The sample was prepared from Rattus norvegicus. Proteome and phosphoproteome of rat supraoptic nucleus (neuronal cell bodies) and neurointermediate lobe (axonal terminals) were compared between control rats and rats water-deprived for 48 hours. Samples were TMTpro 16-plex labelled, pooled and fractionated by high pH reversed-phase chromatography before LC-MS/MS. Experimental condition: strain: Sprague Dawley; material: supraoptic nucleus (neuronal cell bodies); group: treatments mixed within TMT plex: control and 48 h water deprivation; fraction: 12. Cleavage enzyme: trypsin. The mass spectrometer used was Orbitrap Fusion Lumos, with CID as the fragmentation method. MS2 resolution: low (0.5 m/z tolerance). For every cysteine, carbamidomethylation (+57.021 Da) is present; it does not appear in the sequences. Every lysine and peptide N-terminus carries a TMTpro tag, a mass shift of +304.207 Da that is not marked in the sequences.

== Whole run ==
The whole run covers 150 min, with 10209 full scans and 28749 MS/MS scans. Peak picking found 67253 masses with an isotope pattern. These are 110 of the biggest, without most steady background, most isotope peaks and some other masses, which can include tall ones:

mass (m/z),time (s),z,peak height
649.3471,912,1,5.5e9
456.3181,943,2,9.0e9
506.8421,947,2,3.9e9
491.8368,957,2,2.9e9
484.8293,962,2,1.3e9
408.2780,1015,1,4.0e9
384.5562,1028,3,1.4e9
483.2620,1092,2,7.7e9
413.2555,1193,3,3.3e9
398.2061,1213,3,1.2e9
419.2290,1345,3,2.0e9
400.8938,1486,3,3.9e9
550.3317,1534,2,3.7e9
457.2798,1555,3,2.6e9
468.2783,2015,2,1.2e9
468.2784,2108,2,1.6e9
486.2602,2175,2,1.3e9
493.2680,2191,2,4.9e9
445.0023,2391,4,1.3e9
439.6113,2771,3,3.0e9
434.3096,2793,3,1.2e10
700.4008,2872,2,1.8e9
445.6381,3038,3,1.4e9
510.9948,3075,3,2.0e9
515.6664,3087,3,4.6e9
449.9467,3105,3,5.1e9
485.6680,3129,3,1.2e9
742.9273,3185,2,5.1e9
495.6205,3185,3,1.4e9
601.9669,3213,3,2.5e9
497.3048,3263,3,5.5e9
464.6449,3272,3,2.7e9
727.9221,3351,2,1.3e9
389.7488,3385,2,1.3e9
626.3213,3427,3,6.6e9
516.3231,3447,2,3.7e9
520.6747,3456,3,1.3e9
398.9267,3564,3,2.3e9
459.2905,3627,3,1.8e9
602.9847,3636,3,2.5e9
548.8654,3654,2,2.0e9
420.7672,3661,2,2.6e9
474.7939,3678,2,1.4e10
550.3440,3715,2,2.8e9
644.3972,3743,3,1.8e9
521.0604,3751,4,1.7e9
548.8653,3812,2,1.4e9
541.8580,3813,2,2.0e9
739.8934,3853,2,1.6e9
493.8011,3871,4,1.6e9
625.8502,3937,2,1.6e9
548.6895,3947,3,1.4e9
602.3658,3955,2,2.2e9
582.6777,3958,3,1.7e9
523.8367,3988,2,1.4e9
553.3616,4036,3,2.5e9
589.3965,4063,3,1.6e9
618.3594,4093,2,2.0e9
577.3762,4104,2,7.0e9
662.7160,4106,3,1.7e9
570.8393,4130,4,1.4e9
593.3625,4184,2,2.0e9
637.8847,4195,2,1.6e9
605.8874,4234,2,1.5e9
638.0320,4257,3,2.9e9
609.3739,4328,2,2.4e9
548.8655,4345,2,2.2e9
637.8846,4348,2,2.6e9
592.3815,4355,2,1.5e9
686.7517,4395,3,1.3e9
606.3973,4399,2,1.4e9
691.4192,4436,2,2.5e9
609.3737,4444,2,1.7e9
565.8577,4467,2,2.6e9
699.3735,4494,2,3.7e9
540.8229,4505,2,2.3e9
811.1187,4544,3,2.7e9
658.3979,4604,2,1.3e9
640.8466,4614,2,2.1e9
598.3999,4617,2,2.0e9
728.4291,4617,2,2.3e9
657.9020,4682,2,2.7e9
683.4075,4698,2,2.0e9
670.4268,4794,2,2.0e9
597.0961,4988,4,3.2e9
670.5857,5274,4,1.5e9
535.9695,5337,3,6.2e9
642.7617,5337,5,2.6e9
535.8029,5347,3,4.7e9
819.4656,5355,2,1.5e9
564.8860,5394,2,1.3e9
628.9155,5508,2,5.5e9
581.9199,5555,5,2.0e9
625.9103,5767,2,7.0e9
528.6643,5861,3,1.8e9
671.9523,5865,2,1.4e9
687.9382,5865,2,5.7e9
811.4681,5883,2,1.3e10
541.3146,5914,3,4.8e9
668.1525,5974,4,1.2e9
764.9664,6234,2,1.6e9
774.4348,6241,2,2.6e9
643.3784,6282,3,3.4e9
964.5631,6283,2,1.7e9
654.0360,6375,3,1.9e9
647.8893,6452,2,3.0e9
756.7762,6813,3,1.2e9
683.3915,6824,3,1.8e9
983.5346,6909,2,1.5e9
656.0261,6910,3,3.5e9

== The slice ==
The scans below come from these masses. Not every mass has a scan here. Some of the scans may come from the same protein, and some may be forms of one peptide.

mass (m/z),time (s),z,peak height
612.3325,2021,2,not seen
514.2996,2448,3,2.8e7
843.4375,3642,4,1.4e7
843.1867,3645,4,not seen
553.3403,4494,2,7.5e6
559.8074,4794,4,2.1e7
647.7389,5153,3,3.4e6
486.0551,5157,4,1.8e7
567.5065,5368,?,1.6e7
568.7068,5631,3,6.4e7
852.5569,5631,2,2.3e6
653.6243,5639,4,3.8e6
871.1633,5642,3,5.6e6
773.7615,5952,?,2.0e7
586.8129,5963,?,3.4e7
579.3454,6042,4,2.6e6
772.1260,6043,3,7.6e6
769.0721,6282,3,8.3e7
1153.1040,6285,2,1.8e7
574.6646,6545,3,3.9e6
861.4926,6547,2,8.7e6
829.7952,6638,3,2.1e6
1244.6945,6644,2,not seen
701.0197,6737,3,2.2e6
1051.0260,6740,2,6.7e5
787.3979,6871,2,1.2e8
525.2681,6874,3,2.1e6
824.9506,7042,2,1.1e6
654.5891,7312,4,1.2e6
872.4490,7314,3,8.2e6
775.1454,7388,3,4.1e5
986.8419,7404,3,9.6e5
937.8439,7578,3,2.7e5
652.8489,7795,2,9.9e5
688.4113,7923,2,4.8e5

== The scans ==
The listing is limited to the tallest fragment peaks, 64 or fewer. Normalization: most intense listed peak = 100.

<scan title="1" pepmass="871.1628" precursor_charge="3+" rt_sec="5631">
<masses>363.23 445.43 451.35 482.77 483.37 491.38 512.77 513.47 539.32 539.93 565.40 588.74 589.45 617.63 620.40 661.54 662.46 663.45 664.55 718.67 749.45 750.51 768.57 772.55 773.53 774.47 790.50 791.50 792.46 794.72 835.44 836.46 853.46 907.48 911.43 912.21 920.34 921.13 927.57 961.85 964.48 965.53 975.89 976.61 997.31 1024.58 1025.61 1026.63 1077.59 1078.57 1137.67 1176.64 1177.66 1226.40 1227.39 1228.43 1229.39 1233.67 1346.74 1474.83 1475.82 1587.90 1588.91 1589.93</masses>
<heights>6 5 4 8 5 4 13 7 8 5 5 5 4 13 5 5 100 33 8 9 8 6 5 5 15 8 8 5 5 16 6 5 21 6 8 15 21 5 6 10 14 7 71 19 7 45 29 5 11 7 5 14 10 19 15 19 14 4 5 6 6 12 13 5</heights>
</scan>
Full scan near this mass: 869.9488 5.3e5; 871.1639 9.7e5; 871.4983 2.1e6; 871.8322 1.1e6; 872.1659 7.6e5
Top hit: SVEESAGLVGLQLPHQPGGK
Estimated confidence: almost certain
Also possible: none found
Ions assigned:
451.35,y1
482.77,b7^2
512.77,y7^2
565.40,y3
617.63,b10^2
620.40,b3
662.46,y4
663.45,y4 13C
718.67,y11^2
749.45,b4
772.55,y5-H2O
773.53,y5-NH3
774.47,y5-NH3 13C
790.50,y5
791.50,y5 13C
794.72,b13^2
836.46,b5
853.46,y14^2
907.48,b6
911.43,b15^2
927.57,y6
964.48,b7
965.53,b7 13C
975.89,b16^2
1024.58,y7
1025.61,y7 13C
1077.59,b8
1078.57,b8 13C
1137.67,y8
1176.64,b9
1177.66,b9 13C
1233.67,b10
1346.74,b11
1474.83,b12
1475.82,b12 13C
1587.90,b13
1588.91,b13 13C

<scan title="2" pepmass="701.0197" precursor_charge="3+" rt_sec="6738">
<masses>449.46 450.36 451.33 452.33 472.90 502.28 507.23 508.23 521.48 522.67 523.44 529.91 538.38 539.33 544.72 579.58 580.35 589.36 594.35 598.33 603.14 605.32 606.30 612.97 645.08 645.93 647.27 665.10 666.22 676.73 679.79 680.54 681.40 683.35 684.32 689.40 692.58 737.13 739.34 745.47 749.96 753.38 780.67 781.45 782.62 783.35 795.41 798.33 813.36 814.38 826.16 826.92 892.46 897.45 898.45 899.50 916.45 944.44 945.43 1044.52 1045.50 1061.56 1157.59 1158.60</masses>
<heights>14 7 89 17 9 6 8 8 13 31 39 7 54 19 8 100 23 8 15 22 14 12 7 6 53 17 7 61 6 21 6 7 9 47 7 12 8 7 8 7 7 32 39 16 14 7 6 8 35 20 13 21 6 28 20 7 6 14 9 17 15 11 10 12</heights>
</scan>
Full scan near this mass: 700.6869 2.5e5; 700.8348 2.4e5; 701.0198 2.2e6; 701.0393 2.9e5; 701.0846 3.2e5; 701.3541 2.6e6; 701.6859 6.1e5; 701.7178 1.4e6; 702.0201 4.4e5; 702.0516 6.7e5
Top hit: CGEFVFLMDCSK
Estimated confidence: almost certain
Also possible: none found
Ions assigned:
451.33,y1
452.33,y1 13C
472.90,y5^2
522.67,b6^2
538.38,y2
539.33,y2 13C
579.58,b7^2
603.14,y7^2
645.08,b8^2
681.40,y3-NH3
795.41,y4-H2O
798.33,b4
813.36,y4
814.38,y4 13C
826.16,b11^2
897.45,b5
898.45,b5 13C
944.44,y5
945.43,y5 13C
1044.52,b6
1157.59,b7

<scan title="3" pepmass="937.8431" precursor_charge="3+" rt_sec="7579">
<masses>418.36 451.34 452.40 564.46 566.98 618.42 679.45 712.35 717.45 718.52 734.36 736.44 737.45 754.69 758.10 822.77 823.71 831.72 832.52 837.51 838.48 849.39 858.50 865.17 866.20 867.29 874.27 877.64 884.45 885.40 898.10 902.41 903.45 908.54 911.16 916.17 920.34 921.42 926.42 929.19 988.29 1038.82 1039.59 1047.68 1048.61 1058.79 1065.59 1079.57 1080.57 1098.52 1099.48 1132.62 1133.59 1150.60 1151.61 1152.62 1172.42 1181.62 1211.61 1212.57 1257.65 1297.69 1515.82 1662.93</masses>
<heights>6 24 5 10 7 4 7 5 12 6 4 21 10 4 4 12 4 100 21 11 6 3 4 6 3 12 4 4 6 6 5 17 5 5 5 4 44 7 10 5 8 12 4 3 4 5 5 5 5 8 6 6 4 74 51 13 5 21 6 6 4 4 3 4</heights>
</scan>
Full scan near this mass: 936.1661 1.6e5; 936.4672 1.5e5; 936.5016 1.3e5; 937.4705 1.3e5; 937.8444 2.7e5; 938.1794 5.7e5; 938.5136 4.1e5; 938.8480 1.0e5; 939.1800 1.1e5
Top hit: LSLVCDSAPGPITMDLTGDLK
Estimated confidence: almost certain
Also possible: none found
Ions assigned:
418.36,b1
451.34,y1
452.40,y1 13C
564.46,y2
618.42,b3
679.45,y3
717.45,b4
736.44,y4
737.45,y4 13C
758.10,b12^2
822.77,y13-H2O^2 or y13-NH3^2
831.72,y13^2
837.51,y5
838.48,y5 13C
867.29,y14^2
877.64,b5
988.29,b16^2
1038.82,b17^2
1047.68,y7-H2O
1065.59,y7
1079.57,b7
1132.62,b8-H2O
1133.59,b8-H2O 13C
1150.60,b8
1151.61,b8 13C
1297.69,y9

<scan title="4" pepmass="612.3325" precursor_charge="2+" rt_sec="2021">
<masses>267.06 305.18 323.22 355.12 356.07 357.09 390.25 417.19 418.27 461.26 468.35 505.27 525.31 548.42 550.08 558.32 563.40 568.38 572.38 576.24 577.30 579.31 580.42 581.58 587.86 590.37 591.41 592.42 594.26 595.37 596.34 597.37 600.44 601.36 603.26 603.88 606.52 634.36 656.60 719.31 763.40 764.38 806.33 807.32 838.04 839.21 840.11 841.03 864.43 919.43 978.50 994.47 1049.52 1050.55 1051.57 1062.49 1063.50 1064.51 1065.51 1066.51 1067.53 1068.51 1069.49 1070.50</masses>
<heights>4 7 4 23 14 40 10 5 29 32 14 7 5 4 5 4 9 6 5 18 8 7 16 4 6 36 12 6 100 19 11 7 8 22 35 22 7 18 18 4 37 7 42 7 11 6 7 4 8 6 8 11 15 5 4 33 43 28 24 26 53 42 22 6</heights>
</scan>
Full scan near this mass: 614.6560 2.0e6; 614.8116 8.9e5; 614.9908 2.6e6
Top hit: ISEETNAR
Estimated confidence: almost certain
Also possible: none found
Ions assigned:
390.25,a1
418.27,b1
461.26,y4
505.27,b2
572.38,y5-H2O
590.37,y5
591.41,y5 13C
603.26,prec-H2O^2
634.36,b3
719.31,y6
763.40,b4
764.38,b4 13C
806.33,y7
807.32,y7 13C
864.43,b5
978.50,b6
1049.52,b7
1050.55,b7 13C

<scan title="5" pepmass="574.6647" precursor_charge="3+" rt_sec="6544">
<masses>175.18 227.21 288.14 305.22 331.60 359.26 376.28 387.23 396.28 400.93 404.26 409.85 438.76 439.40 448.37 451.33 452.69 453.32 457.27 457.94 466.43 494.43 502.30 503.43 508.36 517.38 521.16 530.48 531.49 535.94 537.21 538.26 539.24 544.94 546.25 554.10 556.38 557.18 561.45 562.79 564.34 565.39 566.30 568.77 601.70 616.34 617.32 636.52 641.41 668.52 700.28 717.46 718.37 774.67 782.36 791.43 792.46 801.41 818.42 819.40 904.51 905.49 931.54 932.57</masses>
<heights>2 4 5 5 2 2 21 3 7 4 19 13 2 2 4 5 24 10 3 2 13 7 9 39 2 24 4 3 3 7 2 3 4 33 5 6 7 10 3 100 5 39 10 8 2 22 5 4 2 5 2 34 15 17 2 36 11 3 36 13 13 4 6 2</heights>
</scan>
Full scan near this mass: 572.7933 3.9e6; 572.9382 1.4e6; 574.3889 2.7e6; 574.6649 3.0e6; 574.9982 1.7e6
Top hit: FIPEITTNDVLR
Estimated confidence: almost certain
Also possible: none found
Ions assigned:
175.18,y1
288.14,y2
359.26,y6^2
387.23,y3
409.85,y7^2
466.43,y8^2
502.30,y4
503.43,b6^2
544.94,b7-H2O^2
565.39,b2
566.30,b2 13C
568.77,prec-H2O^3
616.34,y5
617.32,y5 13C
668.52,b9^2
717.46,y6
718.37,y6 13C
774.67,b11^2
791.43,b4
792.46,b4 13C
801.41,y7-NH3
818.42,y7
819.40,y7 13C
904.51,b5
905.49,b5 13C
931.54,y8
932.57,y8 13C

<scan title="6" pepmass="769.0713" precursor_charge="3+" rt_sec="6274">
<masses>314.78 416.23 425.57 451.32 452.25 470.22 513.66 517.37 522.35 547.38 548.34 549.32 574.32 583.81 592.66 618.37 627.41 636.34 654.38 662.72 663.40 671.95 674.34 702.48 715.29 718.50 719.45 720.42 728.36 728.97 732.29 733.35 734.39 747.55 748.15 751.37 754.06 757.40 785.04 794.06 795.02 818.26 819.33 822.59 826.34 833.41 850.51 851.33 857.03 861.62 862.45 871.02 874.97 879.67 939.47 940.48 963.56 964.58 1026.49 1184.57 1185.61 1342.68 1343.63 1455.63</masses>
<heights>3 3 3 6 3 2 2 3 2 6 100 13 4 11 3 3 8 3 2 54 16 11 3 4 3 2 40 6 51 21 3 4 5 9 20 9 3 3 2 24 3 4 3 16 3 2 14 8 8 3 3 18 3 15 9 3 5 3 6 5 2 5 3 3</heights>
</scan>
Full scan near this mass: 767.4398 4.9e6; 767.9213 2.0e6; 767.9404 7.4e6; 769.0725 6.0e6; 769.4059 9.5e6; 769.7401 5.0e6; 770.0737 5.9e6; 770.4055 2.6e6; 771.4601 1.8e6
Top hit: DSFGDLSSASAIMGNPK
Estimated confidence: almost certain
Also possible: none found
Ions assigned:
451.32,y1
548.34,y2
549.32,y2 13C
583.81,b9-H2O^2
627.41,b10-H2O^2
654.38,b3
662.72,b11-H2O^2
671.95,b11^2
702.48,y4-NH3
719.45,y4
720.42,y4 13C
728.36,b12^2
794.06,b13^2
822.59,b14^2
833.41,y5-NH3
850.51,y5
851.33,y5 13C
879.67,b15^2
939.47,b6
940.48,b6 13C
963.56,y6
964.58,y6 13C
1026.49,b7
1184.57,b9
1185.61,b9 13C
1342.68,b11
1343.63,b11 13C
1455.63,b12

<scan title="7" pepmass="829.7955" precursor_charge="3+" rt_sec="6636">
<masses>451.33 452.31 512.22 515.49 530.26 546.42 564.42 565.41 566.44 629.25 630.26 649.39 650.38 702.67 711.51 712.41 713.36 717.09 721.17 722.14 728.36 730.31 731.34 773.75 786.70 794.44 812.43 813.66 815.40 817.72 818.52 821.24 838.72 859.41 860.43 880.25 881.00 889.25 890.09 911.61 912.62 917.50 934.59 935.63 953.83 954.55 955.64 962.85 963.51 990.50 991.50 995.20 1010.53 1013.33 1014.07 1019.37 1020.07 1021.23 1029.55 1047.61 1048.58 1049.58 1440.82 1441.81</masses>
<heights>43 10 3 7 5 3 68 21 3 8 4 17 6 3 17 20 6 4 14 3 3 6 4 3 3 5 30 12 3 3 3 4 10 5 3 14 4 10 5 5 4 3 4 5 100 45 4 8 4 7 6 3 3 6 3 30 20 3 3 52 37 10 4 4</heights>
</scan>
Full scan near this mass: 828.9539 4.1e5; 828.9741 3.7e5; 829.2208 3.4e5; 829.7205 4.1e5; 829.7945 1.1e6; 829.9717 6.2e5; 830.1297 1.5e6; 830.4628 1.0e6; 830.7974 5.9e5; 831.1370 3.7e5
Top hit: ACIPSTIPTDSEVTFLK
Estimated confidence: almost certain
Also possible: none found
Ions assigned:
451.33,y1
452.31,y1 13C
546.42,y2-H2O
564.42,y2
565.41,y2 13C
649.39,b3
650.38,b3 13C
711.51,y3
721.17,y10^2
812.43,y4
838.72,b13^2
880.25,b14-H2O^2
889.25,b14^2
911.61,y5
934.59,b6
953.83,b15-H2O^2
962.85,b15^2
1019.37,b16^2
1029.55,b7-H2O
1047.61,b7
1048.58,b7 13C
1440.82,y10
1441.81,y10 13C

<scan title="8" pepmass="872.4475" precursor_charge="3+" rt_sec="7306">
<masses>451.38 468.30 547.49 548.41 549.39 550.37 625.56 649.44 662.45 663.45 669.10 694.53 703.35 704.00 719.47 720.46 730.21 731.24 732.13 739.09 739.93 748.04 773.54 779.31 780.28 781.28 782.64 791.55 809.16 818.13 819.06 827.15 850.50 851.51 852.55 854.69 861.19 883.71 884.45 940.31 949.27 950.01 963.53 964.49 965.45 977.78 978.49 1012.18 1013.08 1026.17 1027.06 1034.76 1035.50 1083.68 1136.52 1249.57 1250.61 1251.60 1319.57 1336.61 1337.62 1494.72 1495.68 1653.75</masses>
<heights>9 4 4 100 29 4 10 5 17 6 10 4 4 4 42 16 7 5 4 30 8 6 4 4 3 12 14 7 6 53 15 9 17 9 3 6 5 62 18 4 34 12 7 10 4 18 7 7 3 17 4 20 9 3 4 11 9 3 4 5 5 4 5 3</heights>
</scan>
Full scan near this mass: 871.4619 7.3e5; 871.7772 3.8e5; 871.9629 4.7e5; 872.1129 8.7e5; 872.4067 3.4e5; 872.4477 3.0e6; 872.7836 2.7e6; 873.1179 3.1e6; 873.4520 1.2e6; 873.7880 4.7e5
Relative to scan 6, this peptide measures about 310.13 Da heavier. The peaks in common include scan 6's y1, y2, y4, y5 and y6. Moved by the same mass, divided by the ion's charge: that scan's b3 to 964.49 (b5 here), b6 to 1249.57 (b8 here), b7 to 1336.61 (b9 here), b9 to 1494.72 (b11 here), b11^2 to 827.15 (b13^2 here).
Top hit: YFDSFGDLSSASAIMGNPK
Estimated confidence: almost certain
Also possible: none found
Ions assigned:
451.38,y1
468.30,b1
548.41,y2
549.39,y2 13C
625.56,b8^2
662.45,y3
663.45,y3 13C
669.10,b9^2
703.35,b10-H2O^2
719.47,y4
720.46,y4 13C
739.09,b11-H2O^2
748.04,b11^2
782.64,b12-H2O^2
791.55,b12^2
818.13,b13-H2O^2
827.15,b13^2
850.50,y5
851.51,y5 13C
883.71,b14^2
949.27,b15^2
963.53,y6
964.49,b5
965.45,b5 13C
977.78,b16^2
1034.76,b17^2 or y7
1136.52,b7
1249.57,b8
1250.61,b8 13C
1336.61,b9
1337.62,b9 13C
1494.72,b11

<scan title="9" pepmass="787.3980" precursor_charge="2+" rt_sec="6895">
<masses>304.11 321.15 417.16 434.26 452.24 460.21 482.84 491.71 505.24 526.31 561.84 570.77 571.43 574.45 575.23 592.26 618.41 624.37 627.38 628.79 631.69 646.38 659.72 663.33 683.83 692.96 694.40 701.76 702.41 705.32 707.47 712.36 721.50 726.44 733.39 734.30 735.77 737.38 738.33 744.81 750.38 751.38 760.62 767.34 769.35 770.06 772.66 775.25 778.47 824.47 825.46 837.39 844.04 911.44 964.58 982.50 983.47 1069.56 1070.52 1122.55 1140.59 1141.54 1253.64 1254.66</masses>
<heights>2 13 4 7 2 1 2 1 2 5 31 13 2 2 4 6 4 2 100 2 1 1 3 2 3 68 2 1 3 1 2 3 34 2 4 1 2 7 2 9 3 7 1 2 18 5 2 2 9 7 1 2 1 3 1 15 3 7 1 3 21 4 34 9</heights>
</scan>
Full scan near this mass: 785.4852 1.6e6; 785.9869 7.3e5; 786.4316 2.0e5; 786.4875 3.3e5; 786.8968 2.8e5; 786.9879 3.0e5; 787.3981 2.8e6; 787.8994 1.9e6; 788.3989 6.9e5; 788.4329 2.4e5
Top hit: FGDLSSASAIMGN
Estimated confidence: almost certain
Also possible: none found
Ions assigned:
321.15,y3
417.16,y4-NH3
434.26,y4
452.24,b1
505.24,y5
575.23,y6-NH3
592.26,y6
663.33,y7
733.39,y8-NH3
734.30,y8-NH3 13C
737.38,b4
738.33,b4 13C
750.38,y8
778.47,prec-H2O^2
824.47,b5
825.46,b5 13C
837.39,y9
911.44,b6
982.50,b7
983.47,b7 13C
1069.56,b8
1070.52,b8 13C
1140.59,b9
1141.54,b9 13C
1253.64,b10
1254.66,b10 13C

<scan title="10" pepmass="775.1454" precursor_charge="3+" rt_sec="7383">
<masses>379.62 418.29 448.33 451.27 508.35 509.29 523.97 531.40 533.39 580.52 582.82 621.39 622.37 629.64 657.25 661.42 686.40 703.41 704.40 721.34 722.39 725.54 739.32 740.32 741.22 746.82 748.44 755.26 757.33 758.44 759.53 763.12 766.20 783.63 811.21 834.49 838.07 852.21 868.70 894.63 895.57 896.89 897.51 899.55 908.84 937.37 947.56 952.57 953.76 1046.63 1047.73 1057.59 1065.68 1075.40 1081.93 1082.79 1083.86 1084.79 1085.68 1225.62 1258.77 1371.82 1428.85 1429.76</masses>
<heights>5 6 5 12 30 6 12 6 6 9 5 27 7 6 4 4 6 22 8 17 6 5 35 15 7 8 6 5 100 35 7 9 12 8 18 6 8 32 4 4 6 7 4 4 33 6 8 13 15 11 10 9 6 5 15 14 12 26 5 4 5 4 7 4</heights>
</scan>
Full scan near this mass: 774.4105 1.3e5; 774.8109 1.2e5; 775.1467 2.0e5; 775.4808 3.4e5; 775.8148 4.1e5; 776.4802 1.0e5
Top hit: LLGN(deam)MIVIVLGHHLGK
Estimated confidence: almost certain
Also possible: none found
Ions assigned:
418.29,b1
448.33,y5^2
451.27,y1
508.35,y2
509.29,y2 13C
523.97,b7^2
531.40,b2
533.39,y7^2
580.52,b8^2
582.82,y8^2
621.39,y3
622.37,y3 13C
703.41,b4
704.40,b4 13C
758.44,y4
759.53,y4 13C
783.63,b12^2
811.21,y12^2
834.49,b5
852.21,b13^2
868.70,y13^2
895.57,y5
899.55,b14-H2O^2
908.84,b14^2
947.56,b6
952.57,y6
953.76,y15^2
1046.63,b7
1065.68,y7
1258.77,b9
1371.82,b10
1428.85,b11
1429.76,b11 13C

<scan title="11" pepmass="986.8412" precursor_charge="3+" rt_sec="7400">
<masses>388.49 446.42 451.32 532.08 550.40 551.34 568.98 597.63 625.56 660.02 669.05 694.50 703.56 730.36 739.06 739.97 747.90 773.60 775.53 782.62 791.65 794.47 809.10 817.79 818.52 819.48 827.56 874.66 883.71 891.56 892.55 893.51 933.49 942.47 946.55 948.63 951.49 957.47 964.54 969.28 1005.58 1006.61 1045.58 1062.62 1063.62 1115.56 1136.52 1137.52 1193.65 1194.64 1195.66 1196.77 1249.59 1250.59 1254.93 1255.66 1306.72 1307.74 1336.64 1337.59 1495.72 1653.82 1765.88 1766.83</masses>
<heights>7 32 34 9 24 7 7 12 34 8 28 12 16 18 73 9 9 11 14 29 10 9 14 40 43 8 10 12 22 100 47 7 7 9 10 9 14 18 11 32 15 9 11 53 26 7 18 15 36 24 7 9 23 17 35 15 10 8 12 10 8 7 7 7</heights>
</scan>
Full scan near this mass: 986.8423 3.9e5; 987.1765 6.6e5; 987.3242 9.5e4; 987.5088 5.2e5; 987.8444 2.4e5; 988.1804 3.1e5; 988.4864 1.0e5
Top hit: unknown

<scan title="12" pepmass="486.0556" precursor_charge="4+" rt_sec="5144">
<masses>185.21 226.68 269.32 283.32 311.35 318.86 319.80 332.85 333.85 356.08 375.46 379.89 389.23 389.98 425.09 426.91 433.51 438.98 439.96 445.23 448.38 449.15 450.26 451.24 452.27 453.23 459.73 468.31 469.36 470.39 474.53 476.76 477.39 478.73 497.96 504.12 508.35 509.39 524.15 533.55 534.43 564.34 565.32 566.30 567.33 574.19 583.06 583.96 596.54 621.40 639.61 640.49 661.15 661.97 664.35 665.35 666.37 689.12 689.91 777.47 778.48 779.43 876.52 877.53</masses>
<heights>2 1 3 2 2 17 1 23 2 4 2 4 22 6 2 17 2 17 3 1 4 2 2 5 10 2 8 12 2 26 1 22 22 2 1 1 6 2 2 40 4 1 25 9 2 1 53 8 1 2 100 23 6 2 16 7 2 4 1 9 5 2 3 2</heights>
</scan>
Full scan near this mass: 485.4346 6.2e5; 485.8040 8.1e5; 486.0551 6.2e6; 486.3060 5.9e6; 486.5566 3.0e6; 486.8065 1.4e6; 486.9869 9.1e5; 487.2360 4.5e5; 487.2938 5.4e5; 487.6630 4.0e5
Relative to scan 10, the neutral mass is about 382.22 Da lighter. Recurring here: scan 10's y1, y2, y5^2, y7^2 and y8^2. Moved by the same mass, divided by the ion's charge: scan 10's b5 to 452.27 (b1 here), b6 to 565.32 (b2 here), b7 to 664.35 (b3 here), b7^2 to 332.85 (b3^2 here), b9 to 876.52 (b5 here).
Top hit: M(ox)IVIVLGHHLGK
Estimated confidence: almost certain
Also possible: none found
Ions assigned:
311.35,y3^2
332.85,b3^2
379.89,y4^2
389.23,y8^3 or b4^2
426.91,y9^3
438.98,b5^2
448.38,y5^2
451.24,y1
452.27,b1
453.23,b1 13C
459.73,y10^3
476.76,y6^2
508.35,y2
509.39,y2 13C
533.55,y7^2
565.32,b2
566.30,b2 13C
583.06,y8^2
639.61,y9^2
661.15,b9^2
664.35,b3
665.35,b3 13C
689.12,y10^2
777.47,b4
778.48,b4 13C
876.52,b5

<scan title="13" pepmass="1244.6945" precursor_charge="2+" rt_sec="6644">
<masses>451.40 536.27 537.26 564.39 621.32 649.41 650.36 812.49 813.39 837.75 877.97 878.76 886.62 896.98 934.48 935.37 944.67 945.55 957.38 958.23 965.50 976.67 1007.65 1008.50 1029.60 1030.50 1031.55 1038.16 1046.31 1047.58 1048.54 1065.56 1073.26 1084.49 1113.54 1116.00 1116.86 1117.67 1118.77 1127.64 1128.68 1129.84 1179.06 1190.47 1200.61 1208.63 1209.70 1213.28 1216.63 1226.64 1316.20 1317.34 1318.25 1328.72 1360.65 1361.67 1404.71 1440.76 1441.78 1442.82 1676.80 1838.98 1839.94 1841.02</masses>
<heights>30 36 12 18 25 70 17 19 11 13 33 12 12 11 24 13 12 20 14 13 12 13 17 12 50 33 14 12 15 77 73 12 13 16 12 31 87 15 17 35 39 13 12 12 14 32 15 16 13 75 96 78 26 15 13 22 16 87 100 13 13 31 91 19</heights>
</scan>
Top hit: ACIPSTIPTDSEVTFLK via the M+1 peak
Estimated confidence: almost certain
Also possible: none found
Ions assigned:
451.40,y1
536.27,b2
537.26,b2 13C
564.39,y2
621.32,a3
649.41,b3
650.36,b3 13C
812.49,y4
813.39,y4 13C
934.48,b6
935.37,b6 13C
976.67,y15^2
1029.60,b7-H2O
1030.50,b7-H2O 13C
1047.58,b7
1127.64,y7
1360.65,b10
1440.76,y10
1838.98,y14

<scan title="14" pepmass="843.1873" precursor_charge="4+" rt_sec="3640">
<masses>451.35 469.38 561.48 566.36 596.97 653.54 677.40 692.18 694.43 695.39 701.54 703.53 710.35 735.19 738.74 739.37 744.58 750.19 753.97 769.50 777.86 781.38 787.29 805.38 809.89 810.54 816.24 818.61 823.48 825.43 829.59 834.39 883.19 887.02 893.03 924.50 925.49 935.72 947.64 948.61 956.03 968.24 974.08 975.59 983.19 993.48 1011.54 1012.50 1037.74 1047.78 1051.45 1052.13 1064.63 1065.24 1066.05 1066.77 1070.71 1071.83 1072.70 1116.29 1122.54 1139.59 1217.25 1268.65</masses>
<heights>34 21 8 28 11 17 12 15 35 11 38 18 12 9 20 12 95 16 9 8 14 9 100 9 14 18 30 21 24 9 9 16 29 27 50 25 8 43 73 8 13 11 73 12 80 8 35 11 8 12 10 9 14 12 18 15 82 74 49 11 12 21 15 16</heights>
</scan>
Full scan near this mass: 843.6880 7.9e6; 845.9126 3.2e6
Top hit: AEKPSALNSEEEAHEQSTEQDK
Estimated confidence: almost certain
Also possible: none found
Ions assigned:
451.35,y1
469.38,b3^2
561.48,b5^2
566.36,y2
596.97,b6^2
653.54,b7^2
677.40,y3-NH3
694.43,y3
695.39,y3 13C
703.53,y9^2
753.97,b9^2
787.29,b16^3
816.24,b17^3
818.61,b10^2
823.48,y4
883.19,b11^2
893.03,b19^3
924.50,y5
925.49,y5 13C
935.72,b20^3
947.64,b12^2
974.08,b21^3 or b13-H2O^2
983.19,b13^2
993.48,y6-H2O
1011.54,y6
1012.50,y6 13C
1116.29,b15^2
1122.54,y7-NH3
1139.59,y7
1217.25,y19^2
1268.65,y8

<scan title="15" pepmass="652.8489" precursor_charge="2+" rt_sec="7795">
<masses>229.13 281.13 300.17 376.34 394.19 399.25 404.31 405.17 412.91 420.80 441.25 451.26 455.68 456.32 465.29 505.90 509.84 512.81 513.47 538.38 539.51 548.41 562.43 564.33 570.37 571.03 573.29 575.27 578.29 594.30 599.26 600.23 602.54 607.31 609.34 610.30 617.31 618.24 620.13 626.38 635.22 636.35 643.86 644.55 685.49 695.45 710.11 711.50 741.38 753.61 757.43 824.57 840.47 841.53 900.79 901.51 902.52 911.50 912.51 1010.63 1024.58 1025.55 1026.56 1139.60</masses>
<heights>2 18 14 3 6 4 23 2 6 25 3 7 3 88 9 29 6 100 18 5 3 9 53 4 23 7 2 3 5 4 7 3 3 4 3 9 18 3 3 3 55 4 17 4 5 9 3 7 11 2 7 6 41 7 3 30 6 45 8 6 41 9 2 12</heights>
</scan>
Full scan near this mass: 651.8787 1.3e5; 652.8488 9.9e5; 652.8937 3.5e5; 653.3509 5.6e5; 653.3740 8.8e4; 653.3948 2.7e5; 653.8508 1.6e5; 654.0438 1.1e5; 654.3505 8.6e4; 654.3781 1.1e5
Top hit: LCYVALDF
Estimated confidence: almost certain
Also possible: none found
Ions assigned:
281.13,y2
394.19,y3
465.29,y4
564.33,y5
578.29,b2
643.86,prec-H2O^2
741.38,b3
840.47,b4
841.53,b4 13C
911.50,b5
912.51,b5 13C
1024.58,b6
1025.55,b6 13C
1139.60,b7

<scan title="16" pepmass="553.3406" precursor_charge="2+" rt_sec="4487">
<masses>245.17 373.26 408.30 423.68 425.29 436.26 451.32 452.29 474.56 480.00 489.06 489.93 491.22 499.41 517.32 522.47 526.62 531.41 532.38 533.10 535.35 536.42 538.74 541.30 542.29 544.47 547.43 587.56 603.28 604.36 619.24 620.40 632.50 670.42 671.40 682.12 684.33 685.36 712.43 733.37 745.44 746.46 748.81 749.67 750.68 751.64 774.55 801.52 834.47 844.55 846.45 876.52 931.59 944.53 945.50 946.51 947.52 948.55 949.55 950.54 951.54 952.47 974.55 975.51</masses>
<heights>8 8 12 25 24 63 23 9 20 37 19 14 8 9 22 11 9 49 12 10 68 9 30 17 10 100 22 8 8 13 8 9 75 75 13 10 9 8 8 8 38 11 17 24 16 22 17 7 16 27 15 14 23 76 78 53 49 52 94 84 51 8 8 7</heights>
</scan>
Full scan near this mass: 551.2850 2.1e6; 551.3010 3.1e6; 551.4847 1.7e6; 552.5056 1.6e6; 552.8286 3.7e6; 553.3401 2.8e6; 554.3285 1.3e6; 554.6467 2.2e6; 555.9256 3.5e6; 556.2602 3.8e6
Top hit: MPVIVSR
Estimated confidence: highly likely
Also possible: none found
Ions assigned:
245.17,y2-NH3
408.30,a1
436.26,b1
544.47,prec-H2O^2
604.36,a3
632.50,b3
670.42,y6
671.40,y6 13C
745.44,b4
746.46,b4 13C
844.55,b5
931.59,b6

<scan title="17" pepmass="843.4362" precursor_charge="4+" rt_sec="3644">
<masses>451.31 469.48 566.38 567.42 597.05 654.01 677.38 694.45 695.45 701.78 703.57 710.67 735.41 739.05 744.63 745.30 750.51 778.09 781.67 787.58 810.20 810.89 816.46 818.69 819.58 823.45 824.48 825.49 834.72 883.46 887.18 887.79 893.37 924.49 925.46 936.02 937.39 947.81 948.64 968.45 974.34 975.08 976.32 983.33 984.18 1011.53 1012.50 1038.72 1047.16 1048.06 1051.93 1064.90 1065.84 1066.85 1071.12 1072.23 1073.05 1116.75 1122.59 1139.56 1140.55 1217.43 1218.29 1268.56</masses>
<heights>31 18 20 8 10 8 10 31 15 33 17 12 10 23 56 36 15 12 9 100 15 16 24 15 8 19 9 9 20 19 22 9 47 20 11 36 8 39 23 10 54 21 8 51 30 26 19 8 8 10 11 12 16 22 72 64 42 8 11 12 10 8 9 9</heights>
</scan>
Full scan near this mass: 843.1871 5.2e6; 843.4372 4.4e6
Relative to scan 14, the neutral mass is about 1.00 Da heavier. Recurring here: scan 14's y3, y4, y5, y6, y7, y8, y9^2 and y19^2.
Top hit: AEKPSALN(deam)SEEEAHEQSTEQDK
Estimated confidence: highly likely
Also possible: AEKPSALNSEEEAHEQSTEQDK via the M+1 peak (less likely)
Ions assigned, taking the likeliest candidate:
451.31,y1
469.48,b3^2
566.38,y2
567.42,y2 13C
597.05,b6^2
677.38,y3-NH3
694.45,y3
695.45,y3 13C
701.78,b14^3
703.57,y9^2
787.58,b16^3
823.45,y4
824.48,y4 13C
883.46,b11^2
893.37,b19^3
924.49,y5
925.46,y5 13C
936.02,b20^3
947.81,b12^2
974.34,b21^3
983.33,b13^2
1011.53,y6
1012.50,y6 13C
1116.75,b15^2 or y17-H2O^2
1122.59,y7-NH3
1139.56,y7
1140.55,y7 13C
1217.43,y19^2
1268.56,y8

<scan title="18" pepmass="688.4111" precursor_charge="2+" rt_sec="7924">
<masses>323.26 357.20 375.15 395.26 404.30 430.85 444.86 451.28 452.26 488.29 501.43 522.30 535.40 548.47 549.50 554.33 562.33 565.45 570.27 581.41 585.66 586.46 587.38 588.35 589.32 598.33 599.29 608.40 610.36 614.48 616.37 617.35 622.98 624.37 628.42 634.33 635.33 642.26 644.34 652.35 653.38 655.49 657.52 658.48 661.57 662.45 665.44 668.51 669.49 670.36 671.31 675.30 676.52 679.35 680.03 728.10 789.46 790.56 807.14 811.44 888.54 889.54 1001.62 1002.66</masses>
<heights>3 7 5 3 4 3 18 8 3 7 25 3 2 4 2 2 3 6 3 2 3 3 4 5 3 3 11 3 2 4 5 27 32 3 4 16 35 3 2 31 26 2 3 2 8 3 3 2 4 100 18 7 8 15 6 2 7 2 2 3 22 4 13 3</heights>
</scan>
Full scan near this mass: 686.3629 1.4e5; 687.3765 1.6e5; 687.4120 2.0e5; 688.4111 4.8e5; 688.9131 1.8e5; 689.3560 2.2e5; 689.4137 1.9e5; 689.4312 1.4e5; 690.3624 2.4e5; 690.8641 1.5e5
Top hit: VSALNVLQDL
Estimated confidence: highly likely
Also possible: none found
Ions assigned:
357.20,y3-H2O
375.15,y3
404.30,b1
488.29,y4
562.33,b3
570.27,y5-NH3
587.38,y5
679.35,prec-H2O^2
789.46,b5
790.56,b5 13C
888.54,b6
889.54,b6 13C
1001.62,b7
1002.66,b7 13C

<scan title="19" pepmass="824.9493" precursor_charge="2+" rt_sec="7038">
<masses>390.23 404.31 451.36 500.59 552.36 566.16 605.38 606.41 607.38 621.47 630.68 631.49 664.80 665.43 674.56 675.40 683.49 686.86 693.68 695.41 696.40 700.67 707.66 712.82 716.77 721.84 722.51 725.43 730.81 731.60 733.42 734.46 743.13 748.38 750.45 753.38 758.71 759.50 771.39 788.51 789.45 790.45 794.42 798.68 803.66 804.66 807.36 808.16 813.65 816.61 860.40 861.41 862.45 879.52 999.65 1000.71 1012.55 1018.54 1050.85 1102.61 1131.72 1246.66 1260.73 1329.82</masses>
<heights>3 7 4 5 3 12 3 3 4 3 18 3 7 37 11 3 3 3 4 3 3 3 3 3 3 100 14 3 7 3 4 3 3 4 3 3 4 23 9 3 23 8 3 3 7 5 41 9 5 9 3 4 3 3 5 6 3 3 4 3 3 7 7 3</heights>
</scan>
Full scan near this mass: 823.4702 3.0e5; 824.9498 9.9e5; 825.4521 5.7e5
Top hit: VLASNPIMESIGN
Estimated confidence: more likely than not
Also possible: none found
Ions assigned:
390.23,y4
404.31,b1
771.39,b5-H2O
789.45,b5
790.45,b5 13C
860.40,y8
999.65,b7
1329.82,b10-NH3

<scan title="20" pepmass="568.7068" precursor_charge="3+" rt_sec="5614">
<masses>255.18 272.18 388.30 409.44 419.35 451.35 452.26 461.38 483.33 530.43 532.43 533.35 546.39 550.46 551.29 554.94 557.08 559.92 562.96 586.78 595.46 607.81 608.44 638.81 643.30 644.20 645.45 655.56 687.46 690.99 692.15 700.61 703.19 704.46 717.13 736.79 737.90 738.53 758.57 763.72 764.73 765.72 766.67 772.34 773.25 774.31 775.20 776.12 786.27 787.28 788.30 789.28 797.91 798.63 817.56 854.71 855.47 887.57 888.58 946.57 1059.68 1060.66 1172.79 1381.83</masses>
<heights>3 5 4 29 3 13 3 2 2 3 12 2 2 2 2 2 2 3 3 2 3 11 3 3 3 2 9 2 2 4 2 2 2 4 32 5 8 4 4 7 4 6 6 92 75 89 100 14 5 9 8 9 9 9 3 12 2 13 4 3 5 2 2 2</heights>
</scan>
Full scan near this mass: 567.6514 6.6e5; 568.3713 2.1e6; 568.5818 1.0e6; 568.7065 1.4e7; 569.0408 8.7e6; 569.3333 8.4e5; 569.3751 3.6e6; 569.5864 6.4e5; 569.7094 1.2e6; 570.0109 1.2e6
Top hit: NLILELKPR
Estimated confidence: almost certain
Also possible: none found
Ions assigned:
255.18,y2-NH3
272.18,y2
409.44,y4^2
419.35,b1
530.43,y6^2
532.43,b2
533.35,b2 13C
645.45,b3
704.46,y3
717.13,b7^2
758.57,b4
765.72,b8^2
817.56,y4
887.57,b5
888.58,b5 13C
946.57,y5
1059.68,y6
1060.66,y6 13C
1172.79,y7

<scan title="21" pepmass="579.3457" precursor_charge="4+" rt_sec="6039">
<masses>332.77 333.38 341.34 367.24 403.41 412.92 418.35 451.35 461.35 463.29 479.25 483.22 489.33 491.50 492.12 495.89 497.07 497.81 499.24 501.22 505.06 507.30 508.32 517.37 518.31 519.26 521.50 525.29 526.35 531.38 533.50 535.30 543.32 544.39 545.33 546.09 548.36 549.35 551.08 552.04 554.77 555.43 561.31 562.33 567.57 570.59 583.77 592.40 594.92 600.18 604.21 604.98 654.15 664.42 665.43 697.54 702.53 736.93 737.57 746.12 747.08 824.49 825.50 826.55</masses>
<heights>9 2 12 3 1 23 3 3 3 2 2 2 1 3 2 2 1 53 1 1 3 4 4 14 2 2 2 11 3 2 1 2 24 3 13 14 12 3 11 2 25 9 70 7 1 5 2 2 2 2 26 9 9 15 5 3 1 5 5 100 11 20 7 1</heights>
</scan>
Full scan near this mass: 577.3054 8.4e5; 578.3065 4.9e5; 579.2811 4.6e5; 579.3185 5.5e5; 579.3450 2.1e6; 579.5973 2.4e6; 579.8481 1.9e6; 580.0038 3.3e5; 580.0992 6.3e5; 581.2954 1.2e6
Top hit: IVFCPSVVPVNHLPK
Estimated confidence: almost certain
Also possible: none found
Ions assigned:
412.92,b4^2
418.35,b1
451.35,y1
497.81,y11^3
517.37,b2
518.31,b2 13C
531.38,y2-NH3
548.36,y2
549.35,y2 13C
551.08,y12^3
554.77,y7^2 or b7^2
604.21,b8^2 or y8^2
654.15,y9^2
664.42,b3
665.43,b3 13C
697.54,y10^2
746.12,y11^2
824.49,b4
825.50,b4 13C

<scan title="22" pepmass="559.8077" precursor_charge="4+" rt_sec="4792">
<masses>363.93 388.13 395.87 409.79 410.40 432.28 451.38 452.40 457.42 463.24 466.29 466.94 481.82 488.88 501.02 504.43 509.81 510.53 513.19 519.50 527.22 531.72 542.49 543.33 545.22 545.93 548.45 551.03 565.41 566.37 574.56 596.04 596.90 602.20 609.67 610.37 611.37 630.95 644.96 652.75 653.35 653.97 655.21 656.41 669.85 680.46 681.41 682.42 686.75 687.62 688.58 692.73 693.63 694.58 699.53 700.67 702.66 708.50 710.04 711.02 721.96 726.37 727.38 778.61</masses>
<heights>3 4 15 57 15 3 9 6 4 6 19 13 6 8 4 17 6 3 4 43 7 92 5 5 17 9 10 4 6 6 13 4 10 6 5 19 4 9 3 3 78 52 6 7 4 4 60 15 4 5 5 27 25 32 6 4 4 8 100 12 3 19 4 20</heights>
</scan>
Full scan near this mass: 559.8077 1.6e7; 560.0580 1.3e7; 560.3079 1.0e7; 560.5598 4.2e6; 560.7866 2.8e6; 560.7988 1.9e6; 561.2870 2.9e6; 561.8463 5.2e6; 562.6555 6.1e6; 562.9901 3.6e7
Top hit: GTFAHLSELHCDKL
Estimated confidence: almost certain
Also possible: none found
Ions assigned:
409.79,b5^2
463.24,b2
466.29,b6^2
488.88,y5^2
519.50,y10^3
574.56,b8^2
610.37,b3
611.37,b3 13C
630.95,b9^2
653.35,y8^2
681.41,b4
682.42,b4 13C
710.04,y9^2
778.61,y10^2

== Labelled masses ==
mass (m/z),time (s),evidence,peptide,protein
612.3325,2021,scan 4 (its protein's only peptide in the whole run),ISEETNAR,Smc6 (rests on one peptide)
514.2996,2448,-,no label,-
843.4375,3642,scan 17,AEKPSALN(deam)SEEEAHEQSTEQDK (modification uncertain),Sparcl1
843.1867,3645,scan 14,AEKPSALNSEEEAHEQSTEQDK,Sparcl1
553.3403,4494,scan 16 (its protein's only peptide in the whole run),MPVIVSR,Ptpn4 (rests on one peptide)
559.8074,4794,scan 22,GTFAHLSELHCDKL,Hbb (or a close relative)
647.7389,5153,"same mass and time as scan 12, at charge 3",M(ox)IVIVLGHHLGK,Hbb (or a close relative)
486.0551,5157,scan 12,M(ox)IVIVLGHHLGK,Hbb (or a close relative)
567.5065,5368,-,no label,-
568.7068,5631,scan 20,NLILELKPR,Myo5a
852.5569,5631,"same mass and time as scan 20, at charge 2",NLILELKPR,Myo5a
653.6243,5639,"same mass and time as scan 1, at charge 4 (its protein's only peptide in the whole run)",SVEESAGLVGLQLPHQPGGK,Fmc1 (rests on one peptide)
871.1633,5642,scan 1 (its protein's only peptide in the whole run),SVEESAGLVGLQLPHQPGGK,Fmc1 (rests on one peptide)
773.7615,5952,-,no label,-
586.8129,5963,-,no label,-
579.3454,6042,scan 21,IVFCPSVVPVNHLPK,Vwa5al1
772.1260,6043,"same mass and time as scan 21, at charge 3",IVFCPSVVPVNHLPK,Vwa5al1
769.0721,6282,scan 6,DSFGDLSSASAIMGNPK,Hbb (or a close relative)
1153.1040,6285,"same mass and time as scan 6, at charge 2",DSFGDLSSASAIMGNPK,Hbb (or a close relative)
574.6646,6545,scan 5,FIPEITTNDVLR,L2hgdh
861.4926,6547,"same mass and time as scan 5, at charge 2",FIPEITTNDVLR,L2hgdh
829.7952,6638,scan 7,ACIPSTIPTDSEVTFLK,Sbf2
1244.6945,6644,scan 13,ACIPSTIPTDSEVTFLK via the M+1 peak,Sbf2
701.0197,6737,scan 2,CGEFVFLMDCSK,Vwa5al1
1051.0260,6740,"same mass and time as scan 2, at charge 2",CGEFVFLMDCSK,Vwa5al1
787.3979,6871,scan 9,FGDLSSASAIMGN,Hbb (or a close relative)
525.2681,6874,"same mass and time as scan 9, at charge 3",FGDLSSASAIMGN,Hbb (or a close relative)
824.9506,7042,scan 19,VLASNPIMESIGN (uncertain),"Myo5a, if the peptide is right"
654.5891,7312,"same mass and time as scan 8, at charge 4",YFDSFGDLSSASAIMGNPK,Hbb (or a close relative)
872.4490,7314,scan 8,YFDSFGDLSSASAIMGNPK,Hbb (or a close relative)
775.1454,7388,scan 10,LLGN(deam)MIVIVLGHHLGK,Hbb (or a close relative)
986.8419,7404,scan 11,no label,-
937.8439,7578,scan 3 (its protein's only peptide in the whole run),LSLVCDSAPGPITMDLTGDLK,Arhgdib (rests on one peptide)
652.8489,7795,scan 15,LCYVALDF,Actg1 (or a close relative)
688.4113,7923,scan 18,VSALNVLQDL,Slc25a12

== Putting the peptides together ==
- Scans 2 and 21: 2 peptides of von Willebrand factor A domain-containing protein 5A (Vwa5al1, D4A1U8). These scans cover residues 396-407 and 745-759 of its 915 residues.
- Scans 6, 8, 9, 10, 12 and 22: 6 peptides of Hemoglobin subunit beta-1 (Hbb, P02091). These scans cover residues 42-60, 84-97 and 106-121 of its 147 residues. 4 of the peptides could also come from a close relative.